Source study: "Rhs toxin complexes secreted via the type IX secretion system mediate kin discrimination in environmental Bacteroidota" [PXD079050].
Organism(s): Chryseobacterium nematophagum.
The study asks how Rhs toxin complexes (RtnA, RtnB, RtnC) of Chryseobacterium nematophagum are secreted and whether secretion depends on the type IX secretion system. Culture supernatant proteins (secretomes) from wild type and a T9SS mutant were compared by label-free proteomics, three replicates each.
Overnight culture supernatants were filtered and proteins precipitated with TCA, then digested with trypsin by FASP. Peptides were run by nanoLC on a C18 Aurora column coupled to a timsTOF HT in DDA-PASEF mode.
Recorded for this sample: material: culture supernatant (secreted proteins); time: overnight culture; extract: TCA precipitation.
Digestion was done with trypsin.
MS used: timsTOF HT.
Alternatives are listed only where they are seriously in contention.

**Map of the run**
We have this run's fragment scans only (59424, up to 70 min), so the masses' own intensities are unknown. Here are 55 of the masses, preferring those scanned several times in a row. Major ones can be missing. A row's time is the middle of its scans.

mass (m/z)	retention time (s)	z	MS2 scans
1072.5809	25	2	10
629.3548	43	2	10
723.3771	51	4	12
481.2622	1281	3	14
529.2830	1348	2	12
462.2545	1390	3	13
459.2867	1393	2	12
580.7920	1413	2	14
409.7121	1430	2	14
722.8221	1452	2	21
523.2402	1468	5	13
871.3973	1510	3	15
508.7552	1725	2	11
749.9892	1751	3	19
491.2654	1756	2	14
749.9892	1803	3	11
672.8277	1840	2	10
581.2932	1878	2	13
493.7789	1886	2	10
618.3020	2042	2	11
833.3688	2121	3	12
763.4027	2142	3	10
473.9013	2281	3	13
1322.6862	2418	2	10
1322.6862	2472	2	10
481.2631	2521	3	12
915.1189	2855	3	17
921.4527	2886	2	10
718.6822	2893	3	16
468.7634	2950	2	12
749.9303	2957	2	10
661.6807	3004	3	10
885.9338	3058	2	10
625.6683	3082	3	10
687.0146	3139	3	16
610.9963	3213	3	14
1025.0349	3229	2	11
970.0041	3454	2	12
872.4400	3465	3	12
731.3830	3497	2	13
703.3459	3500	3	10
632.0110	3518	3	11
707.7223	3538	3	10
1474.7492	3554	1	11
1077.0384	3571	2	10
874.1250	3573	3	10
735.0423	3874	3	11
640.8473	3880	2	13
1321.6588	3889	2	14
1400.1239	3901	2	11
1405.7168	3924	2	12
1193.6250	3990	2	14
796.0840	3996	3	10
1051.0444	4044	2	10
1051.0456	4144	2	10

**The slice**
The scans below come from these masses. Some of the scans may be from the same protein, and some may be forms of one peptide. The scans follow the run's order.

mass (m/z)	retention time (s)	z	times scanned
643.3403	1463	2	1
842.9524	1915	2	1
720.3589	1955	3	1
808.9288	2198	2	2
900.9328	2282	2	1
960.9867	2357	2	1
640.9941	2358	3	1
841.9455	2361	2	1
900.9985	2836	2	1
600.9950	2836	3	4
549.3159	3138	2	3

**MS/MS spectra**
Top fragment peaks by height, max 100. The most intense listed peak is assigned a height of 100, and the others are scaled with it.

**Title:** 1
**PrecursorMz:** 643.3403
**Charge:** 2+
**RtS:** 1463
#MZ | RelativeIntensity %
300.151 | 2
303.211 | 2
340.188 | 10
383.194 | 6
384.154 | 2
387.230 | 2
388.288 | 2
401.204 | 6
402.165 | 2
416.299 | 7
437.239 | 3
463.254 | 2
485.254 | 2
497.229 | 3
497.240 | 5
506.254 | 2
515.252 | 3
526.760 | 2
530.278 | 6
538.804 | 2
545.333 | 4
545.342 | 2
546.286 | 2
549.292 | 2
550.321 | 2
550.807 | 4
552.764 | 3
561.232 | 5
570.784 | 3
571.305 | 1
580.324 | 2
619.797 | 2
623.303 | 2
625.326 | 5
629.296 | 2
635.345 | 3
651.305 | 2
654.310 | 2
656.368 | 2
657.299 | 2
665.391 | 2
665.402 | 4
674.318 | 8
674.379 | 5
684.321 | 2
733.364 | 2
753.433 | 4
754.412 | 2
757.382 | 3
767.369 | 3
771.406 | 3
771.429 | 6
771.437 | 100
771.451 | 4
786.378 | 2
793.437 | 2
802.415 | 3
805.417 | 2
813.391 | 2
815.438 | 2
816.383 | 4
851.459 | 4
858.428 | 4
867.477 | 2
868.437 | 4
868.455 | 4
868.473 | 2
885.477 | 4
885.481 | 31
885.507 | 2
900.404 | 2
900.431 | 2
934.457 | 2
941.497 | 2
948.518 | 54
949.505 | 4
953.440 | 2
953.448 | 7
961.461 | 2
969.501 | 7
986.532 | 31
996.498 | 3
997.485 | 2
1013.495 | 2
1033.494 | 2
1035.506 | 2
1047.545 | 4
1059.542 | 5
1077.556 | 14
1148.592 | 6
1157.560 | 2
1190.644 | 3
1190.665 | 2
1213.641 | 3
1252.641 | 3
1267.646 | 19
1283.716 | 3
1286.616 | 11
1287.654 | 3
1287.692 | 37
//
Peaks accounted for: 300.151 b3, 303.211 y2, 383.194 b4-H2O, 401.204 b4, 416.299 y3, 485.254 y8-NH3(2+), 497.240 b5-H2O, 515.252 b5, 545.342 y4, 656.368 y5-H2O, 674.379 y5, 753.433 y6-H2O, 754.412 y6-NH3, 771.437 y6, 867.477 y7-H2O, 868.455 y7-NH3, 885.481 y7, 969.501 y8-NH3, 986.532 y8
Possible sequences:
1. ADITNPEELRK | 99%
From: dTDP-glucose 4,6-dehydratase (rfbB, A0A3M7LFV1)

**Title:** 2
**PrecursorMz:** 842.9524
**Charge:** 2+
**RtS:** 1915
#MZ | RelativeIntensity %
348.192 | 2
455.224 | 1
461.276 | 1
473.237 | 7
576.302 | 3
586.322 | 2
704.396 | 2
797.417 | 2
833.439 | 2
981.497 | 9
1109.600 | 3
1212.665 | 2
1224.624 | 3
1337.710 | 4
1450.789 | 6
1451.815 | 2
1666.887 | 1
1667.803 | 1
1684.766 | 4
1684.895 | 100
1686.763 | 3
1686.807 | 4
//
Peaks accounted for: 348.192 b3, 455.224 y4-H2O, 461.276 b4, 473.237 y4, 576.302 b5, 586.322 y5, 704.396 b6, 797.417 y7, 981.497 y9, 1109.600 y10, 1212.665 b11, 1224.624 y11, 1337.710 y12, 1450.789 y13, 1684.895 precursor
Possible sequences:
1. YAILDKPSPNLPNDK | 99%
From: DUF1343 domain-containing protein (D1632_07455, A0A3M7LBT8)

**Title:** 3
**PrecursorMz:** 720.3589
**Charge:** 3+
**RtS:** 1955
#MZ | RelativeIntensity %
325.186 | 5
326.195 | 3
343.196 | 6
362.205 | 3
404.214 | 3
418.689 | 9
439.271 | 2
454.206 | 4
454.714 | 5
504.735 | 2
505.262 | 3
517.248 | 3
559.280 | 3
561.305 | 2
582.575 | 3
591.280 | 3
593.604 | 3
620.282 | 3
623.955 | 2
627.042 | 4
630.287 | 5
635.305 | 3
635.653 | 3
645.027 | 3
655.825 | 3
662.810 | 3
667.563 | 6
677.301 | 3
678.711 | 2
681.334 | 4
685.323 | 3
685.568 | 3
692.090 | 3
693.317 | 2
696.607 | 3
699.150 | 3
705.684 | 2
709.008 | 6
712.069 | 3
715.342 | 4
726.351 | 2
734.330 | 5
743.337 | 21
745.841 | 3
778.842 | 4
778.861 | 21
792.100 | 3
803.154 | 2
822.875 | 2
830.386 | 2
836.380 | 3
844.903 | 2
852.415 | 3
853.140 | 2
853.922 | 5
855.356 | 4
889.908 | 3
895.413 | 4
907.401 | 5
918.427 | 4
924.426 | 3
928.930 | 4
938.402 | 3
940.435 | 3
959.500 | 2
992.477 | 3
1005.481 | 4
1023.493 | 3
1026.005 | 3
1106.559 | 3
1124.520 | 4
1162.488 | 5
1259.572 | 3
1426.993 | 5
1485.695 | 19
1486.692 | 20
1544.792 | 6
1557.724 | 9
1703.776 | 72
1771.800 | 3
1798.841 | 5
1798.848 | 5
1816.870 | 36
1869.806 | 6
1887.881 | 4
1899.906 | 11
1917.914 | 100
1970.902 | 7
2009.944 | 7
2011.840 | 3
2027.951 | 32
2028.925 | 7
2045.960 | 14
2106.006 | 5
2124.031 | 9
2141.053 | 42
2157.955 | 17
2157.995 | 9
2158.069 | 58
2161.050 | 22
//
Peaks accounted for: 325.186 b3-H2O, 343.196 b3, 362.205 internal TIF, 404.214 y4, 630.287 y12(2+), 734.330 y14-H2O(2+), 743.337 y14(2+), 778.861 y15(2+), 918.427 y9, 1023.493 y19(2+), 1259.572 y12, 1485.695 y14, 1486.692 y14+i, 1703.776 y16, 1798.848 y17-H2O, 1816.870 y17, 1899.906 y18-H2O, 1917.914 y18, 2027.951 y19-H2O, 2028.925 y19-NH3, 2045.960 y19
Possible sequences:
1. IQTIFAPEHGFRGDADAGEK | 90%
From: DUF1343 domain-containing protein (D1632_07455, A0A3M7LBT8)

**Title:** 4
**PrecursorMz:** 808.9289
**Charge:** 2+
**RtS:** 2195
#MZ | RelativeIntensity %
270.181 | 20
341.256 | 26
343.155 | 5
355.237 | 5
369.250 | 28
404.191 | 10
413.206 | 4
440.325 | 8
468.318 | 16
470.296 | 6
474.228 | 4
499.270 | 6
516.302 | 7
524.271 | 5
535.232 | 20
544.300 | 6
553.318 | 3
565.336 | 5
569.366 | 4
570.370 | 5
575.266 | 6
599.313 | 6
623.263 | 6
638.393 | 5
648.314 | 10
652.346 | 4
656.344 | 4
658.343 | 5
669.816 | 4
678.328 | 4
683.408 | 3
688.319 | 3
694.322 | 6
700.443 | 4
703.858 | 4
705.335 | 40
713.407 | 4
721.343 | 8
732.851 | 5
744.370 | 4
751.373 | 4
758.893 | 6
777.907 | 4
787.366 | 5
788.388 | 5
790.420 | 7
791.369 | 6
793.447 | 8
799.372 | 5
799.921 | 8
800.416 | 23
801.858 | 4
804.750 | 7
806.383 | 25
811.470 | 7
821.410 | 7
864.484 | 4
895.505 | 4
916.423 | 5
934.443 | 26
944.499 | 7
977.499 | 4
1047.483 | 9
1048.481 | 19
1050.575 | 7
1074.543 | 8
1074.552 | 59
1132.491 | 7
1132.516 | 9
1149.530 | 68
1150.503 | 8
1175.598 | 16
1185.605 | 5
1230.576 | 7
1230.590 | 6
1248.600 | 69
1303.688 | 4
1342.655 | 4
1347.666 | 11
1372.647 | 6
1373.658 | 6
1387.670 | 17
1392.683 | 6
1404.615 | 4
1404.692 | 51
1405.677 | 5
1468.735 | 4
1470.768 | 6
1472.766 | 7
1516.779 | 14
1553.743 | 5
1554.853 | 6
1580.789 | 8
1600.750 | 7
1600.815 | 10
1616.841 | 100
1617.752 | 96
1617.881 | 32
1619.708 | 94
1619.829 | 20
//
Peaks accounted for: 270.181 b3, 341.256 a4, 369.250 b4, 404.191 y3, 440.325 a5, 468.318 b5, 535.232 y4, 569.366 b6, 575.266 y10(2+), 648.314 y5, 683.408 b7, 705.335 y6, 799.921 precursor-H2O(2+), 800.416 precursor-NH3(2+), 806.383 y7, 811.470 b8, 916.423 y8-H2O, 934.443 y8, 1048.481 y9, 1149.530 y10, 1230.590 y11-H2O, 1248.600 y11, 1347.666 y12, 1387.670 y13-NH3, 1404.692 y13, 1616.841 precursor
Possible sequences:
1. VIGVVTNQTGLMNDR | 99%
From: DUF1343 domain-containing protein (D1632_07455, A0A3M7LBT8)

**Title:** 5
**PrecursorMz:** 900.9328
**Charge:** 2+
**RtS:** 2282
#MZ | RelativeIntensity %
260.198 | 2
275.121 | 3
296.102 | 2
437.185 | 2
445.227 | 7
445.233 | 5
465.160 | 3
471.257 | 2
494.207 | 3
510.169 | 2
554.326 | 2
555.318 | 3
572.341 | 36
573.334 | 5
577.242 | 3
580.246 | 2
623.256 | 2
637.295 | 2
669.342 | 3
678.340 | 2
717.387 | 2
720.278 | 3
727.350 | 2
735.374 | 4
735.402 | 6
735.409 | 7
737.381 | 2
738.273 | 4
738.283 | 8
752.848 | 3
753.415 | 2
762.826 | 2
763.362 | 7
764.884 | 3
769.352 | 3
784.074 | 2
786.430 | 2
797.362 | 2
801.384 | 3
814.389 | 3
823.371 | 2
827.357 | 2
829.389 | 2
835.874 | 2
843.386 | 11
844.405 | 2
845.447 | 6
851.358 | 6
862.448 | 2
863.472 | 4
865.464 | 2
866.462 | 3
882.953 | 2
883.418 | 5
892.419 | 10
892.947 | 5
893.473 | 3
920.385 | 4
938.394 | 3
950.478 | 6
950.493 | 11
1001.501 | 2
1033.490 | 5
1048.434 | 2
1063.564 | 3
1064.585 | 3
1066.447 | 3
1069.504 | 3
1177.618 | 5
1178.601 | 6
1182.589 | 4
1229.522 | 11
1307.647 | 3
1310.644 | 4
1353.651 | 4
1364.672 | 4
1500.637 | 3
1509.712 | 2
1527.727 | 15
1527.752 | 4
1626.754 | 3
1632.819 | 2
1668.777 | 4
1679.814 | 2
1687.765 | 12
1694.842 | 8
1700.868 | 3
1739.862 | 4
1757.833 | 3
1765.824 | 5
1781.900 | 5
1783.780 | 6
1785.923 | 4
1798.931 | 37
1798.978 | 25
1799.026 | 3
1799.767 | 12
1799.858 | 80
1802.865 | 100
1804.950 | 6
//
Peaks accounted for: 260.198 y2, 437.185 b3, 465.160 internal YGED, 494.207 b4, 510.169 internal C(cam)YGE, 554.326 y5-H2O, 555.318 y5-NH3, 572.341 y5, 623.256 b5, 717.387 y6-H2O, 720.278 b6-H2O, 735.402 y6, 738.273 b6, 823.371 a7, 835.874 y14-NH3(2+), 845.447 y7-H2O, 851.358 b7, 863.472 y7, 892.419 precursor-NH3(2+), 920.385 b8-H2O, 938.394 b8, 950.493 y8, 1048.434 b9-H2O, 1063.564 y9, 1066.447 b9, 1178.601 y10, 1229.522 b10, 1307.647 y11, 1364.672 y12, 1509.712 y13-H2O, 1527.727 y13, 1687.765 y14
Possible sequences:
1. IC(cam)YGEDLSQYPTNLK | 99%
From: DUF1343 domain-containing protein (D1632_07455, A0A3M7LBT8)

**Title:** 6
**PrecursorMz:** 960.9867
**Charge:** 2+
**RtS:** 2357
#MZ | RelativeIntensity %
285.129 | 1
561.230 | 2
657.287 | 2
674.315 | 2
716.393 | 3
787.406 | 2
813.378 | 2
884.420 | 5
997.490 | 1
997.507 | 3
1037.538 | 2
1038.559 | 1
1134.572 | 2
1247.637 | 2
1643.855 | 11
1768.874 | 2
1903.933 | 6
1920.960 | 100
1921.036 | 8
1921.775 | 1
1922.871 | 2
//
Peaks accounted for: 561.230 b5, 657.287 b6-NH3, 674.315 b6, 716.393 y13(2+), 787.406 b7, 813.378 y7, 884.420 y8, 997.507 y9, 1037.538 b9, 1134.572 y10, 1247.637 y11, 1643.855 y15, 1920.960 precursor
Possible sequences:
1. YNPDAIIHLAAESHVDR | 99%
From: dTDP-glucose 4,6-dehydratase (rfbB, A0A3M7LFV1)

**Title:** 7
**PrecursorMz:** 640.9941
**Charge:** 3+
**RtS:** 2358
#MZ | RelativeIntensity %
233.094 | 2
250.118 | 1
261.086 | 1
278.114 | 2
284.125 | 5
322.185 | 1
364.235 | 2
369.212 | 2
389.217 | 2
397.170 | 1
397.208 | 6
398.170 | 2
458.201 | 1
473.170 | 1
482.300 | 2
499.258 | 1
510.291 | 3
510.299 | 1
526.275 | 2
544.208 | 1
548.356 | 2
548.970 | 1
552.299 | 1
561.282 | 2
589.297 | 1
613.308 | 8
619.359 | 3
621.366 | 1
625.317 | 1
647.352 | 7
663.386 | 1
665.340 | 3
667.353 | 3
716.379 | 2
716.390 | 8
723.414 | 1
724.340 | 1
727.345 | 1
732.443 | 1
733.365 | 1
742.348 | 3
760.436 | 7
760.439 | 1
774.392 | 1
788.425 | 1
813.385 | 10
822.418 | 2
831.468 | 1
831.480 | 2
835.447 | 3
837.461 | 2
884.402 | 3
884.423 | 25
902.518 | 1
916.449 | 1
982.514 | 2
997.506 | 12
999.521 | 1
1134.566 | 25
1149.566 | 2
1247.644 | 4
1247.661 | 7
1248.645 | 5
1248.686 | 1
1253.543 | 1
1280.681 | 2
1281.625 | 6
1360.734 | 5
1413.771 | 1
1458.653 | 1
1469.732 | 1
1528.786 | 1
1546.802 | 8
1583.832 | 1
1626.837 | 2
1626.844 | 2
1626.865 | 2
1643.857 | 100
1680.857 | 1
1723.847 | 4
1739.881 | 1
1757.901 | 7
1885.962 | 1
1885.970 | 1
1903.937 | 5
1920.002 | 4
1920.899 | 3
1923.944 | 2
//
The same neutral mass as scan 6, at another charge and at about the same time. Shared peaks include scan 6's y7, y8, y9, y10, y11, y13(2+) and y15.
Peaks accounted for: 250.118 a2, 261.086 b2-NH3, 278.114 b2, 284.125 internal PDA, 322.185 internal HLA, 364.235 internal IIH, 389.217 y3, 397.208 internal PDAI, 398.170 internal NPDA, 473.170 b4-NH3, 499.258 y9(2+), 510.291 internal PDAII, 526.275 y4, 544.208 b5-NH3, 613.308 y5, 647.352 internal PDAIIH, 716.390 y13(2+), 724.340 y6-H2O, 742.348 y6, 813.385 y7, 884.423 y8, 997.506 y9, 1134.566 y10, 1247.644 y11, 1248.645 y11+i, 1360.734 y12, 1413.771 y13-H2O, 1528.786 y14-H2O, 1546.802 y14, 1626.837 y15-NH3, 1643.857 y15, 1739.881 y16-H2O, 1757.901 y16
Possible sequences:
1. YNPDAIIHLAAESHVDR | 99%
From: dTDP-glucose 4,6-dehydratase (rfbB, A0A3M7LFV1)

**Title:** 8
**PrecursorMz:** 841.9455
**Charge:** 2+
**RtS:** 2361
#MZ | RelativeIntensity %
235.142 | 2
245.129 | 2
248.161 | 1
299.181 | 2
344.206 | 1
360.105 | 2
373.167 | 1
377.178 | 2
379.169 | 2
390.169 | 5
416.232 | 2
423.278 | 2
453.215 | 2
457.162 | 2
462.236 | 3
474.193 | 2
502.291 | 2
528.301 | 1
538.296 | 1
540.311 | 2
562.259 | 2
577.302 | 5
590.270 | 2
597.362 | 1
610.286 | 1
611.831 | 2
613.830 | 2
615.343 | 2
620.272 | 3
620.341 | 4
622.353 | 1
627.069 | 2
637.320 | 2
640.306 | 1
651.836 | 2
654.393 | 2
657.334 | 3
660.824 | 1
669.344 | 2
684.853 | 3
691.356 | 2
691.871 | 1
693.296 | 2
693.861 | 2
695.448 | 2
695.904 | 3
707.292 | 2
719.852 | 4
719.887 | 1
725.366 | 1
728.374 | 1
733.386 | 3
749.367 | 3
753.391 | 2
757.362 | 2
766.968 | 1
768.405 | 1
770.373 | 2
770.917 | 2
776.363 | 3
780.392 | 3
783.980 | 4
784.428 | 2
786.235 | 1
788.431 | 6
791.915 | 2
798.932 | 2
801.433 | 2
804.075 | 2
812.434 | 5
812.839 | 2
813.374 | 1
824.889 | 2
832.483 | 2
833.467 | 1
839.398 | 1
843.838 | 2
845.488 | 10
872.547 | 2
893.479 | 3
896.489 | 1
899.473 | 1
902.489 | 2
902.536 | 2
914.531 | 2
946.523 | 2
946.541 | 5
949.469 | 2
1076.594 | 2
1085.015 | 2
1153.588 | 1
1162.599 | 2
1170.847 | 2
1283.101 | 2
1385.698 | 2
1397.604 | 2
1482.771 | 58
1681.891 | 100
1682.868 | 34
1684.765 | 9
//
Peaks accounted for: 390.169 internal PYQ(deam), 538.296 y10-H2O(2+), 611.831 y11(2+), 620.341 y6, 684.853 y12-NH3(2+), 733.386 b13(2+), 845.488 y8, 946.541 y9, 1076.594 y10-NH3, 1385.698 y12, 1482.771 y13
Possible sequences:
1. SLPYQ(deam)FTPKPTFGAK | 95%
From: DUF1343 domain-containing protein (D1632_07455, A0A3M7LBT8)

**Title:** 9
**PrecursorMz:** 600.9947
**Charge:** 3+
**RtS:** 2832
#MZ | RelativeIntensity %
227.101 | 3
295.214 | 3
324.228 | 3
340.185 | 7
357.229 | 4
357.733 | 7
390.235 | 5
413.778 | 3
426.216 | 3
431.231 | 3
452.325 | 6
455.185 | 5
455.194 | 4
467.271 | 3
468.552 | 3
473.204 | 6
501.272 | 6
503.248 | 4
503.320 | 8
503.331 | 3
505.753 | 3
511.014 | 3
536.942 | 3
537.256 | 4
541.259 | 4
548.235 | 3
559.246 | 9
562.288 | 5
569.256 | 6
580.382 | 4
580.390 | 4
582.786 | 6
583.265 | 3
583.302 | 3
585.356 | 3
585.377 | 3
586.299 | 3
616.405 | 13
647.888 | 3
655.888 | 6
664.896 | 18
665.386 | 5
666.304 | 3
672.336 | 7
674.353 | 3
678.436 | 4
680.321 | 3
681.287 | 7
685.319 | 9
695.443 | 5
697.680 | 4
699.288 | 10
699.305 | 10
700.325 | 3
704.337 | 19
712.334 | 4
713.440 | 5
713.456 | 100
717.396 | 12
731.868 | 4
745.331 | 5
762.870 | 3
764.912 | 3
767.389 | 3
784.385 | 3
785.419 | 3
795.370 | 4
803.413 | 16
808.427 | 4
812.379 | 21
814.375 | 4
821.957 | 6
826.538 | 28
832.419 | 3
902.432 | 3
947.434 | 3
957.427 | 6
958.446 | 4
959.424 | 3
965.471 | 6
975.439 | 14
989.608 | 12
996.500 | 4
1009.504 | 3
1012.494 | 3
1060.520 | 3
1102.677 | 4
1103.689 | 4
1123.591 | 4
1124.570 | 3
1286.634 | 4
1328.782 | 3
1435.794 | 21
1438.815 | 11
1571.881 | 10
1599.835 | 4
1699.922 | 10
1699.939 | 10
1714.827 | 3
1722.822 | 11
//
Peaks accounted for: 227.101 internal PE, 324.228 internal LPL, 340.185 internal PEL, 357.229 y6(2+), 390.235 y3, 413.778 y7(2+), 452.325 internal PLLK, 455.185 b5-H2O, 473.204 b5, 503.248 internal PELY, 503.320 y4, 616.405 y5, 655.888 y11-H2O(2+), 664.896 y11(2+), 681.287 b7-H2O, 695.443 y6-H2O, 699.288 b7, 713.456 y6, 784.385 a8, 812.379 b8, 821.957 y14(2+), 826.538 y7, 957.427 b9-H2O, 975.439 b9, 989.608 y8, 1102.677 y9, 1103.689 y9+i, 1328.782 y11, 1438.815 y12-H2O, 1571.881 y13, 1699.922 y15
Possible sequences:
1. TGADQPELYLPLLKDK | 99%
From: DUF1343 domain-containing protein (D1632_07455, A0A3M7LBT8)

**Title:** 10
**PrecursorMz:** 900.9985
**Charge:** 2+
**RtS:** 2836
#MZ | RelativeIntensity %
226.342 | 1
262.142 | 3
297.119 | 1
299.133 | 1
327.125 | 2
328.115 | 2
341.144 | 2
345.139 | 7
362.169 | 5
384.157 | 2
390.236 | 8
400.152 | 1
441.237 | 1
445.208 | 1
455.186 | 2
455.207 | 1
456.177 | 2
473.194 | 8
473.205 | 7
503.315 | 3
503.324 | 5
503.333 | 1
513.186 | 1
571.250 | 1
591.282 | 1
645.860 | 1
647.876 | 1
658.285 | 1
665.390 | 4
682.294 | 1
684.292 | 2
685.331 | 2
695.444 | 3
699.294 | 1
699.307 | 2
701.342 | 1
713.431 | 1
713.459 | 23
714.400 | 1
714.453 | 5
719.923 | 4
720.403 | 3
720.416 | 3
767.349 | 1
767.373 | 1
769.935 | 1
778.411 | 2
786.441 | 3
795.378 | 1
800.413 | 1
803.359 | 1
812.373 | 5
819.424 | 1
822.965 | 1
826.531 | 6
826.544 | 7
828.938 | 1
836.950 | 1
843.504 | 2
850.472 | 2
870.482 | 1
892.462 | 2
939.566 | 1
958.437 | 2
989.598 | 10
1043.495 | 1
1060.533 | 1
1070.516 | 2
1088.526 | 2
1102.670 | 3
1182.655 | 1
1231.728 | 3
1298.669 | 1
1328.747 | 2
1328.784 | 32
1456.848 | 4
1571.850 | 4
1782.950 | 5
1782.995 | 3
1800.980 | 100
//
Same neutral mass as scan 9, at another charge and at about the same time. Shared peaks include that scan's y3, y4, y6, y7, y8, y9, y11 and y13.
Peaks accounted for: 262.142 y2, 327.125 b4-H2O, 341.144 internal DQP, 345.139 b4, 390.236 y3, 445.208 a5, 455.186 b5-H2O, 456.177 b5-NH3, 473.194 b5, 503.315 y4, 695.444 y6-H2O, 699.294 b7, 713.459 y6, 719.923 y12-H2O(2+), 720.416 y12-NH3(2+), 786.441 y13(2+), 812.373 b8, 819.424 b15-NH3(2+), 826.544 y7, 850.472 y15(2+), 892.462 precursor-NH3(2+), 989.598 y8, 1060.533 a10, 1070.516 b10-H2O, 1088.526 b10, 1102.670 y9, 1231.728 y10, 1298.669 b12, 1328.784 y11, 1456.848 y12, 1571.850 y13, 1800.980 precursor
Possible sequences:
1. TGADQPELYLPLLKDK | 99%
From: DUF1343 domain-containing protein (D1632_07455, A0A3M7LBT8)

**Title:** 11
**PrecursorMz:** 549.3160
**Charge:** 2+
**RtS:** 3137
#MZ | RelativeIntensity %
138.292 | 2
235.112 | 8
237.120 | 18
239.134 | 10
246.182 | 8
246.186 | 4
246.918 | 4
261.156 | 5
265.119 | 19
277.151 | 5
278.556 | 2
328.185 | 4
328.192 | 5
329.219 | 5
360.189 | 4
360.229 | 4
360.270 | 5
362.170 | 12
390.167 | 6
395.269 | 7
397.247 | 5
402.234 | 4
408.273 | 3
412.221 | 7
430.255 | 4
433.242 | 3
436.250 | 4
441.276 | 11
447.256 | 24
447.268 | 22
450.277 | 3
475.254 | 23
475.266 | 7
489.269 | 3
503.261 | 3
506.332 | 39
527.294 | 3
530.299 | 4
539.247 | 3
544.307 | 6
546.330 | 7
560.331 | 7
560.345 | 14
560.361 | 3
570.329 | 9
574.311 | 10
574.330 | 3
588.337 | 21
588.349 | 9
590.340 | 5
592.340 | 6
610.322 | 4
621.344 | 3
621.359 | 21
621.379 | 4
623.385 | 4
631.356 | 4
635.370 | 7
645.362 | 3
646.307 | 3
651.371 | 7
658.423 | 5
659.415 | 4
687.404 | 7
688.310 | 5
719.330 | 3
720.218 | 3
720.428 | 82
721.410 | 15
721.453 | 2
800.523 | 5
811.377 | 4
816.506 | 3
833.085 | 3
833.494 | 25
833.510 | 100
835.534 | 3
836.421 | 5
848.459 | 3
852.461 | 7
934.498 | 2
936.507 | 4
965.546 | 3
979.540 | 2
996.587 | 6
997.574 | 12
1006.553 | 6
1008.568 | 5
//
Peaks accounted for: 237.120 a2, 246.182 y2, 265.119 b2, 328.185 internal LVD, 360.189 b3-H2O, 360.229 internal FLV, 362.170 internal VDF, 475.254 internal LVDF, 506.332 y4, 621.359 y5, 720.428 y6, 833.510 y7, 852.461 b7, 979.540 y8-NH3, 996.587 y8
Possible sequences:
1. TYLVDFLVK | 99%
From: DUF1343 domain-containing protein (D1632_07455, A0A3M7LBT8)

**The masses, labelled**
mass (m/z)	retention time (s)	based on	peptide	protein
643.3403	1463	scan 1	ADITNPEELRK	rfbB
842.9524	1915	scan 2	YAILDKPSPNLPNDK	DUF1343 domain-containing protein (A0A3M7LBT8)
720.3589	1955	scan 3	IQTIFAPEHGFRGDADAGEK	DUF1343 domain-containing protein (A0A3M7LBT8)
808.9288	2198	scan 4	VIGVVTNQTGLMNDR	DUF1343 domain-containing protein (A0A3M7LBT8)
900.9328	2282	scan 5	IC(cam)YGEDLSQYPTNLK	DUF1343 domain-containing protein (A0A3M7LBT8)
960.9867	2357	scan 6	YNPDAIIHLAAESHVDR	rfbB
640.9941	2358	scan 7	YNPDAIIHLAAESHVDR	rfbB
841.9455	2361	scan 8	SLPYQ(deam)FTPKPTFGAK	DUF1343 domain-containing protein (A0A3M7LBT8)
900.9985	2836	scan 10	TGADQPELYLPLLKDK	DUF1343 domain-containing protein (A0A3M7LBT8)
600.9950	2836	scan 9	TGADQPELYLPLLKDK	DUF1343 domain-containing protein (A0A3M7LBT8)
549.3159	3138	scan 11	TYLVDFLVK	DUF1343 domain-containing protein (A0A3M7LBT8)

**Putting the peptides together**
- Scans 1, 6 and 7: 2 peptides of dTDP-glucose 4,6-dehydratase (rfbB, A0A3M7LFV1). These scans cover residues 59-69 and 74-90 of its 359 residues.
- Scans 2, 3, 4, 5, 8, 9, 10 and 11: 7 peptides of DUF1343 domain-containing protein (D1632_07455, A0A3M7LBT8). These scans cover residues 36-75, 80-99, 239-253, 289-303 and 311-325 of its 398 residues.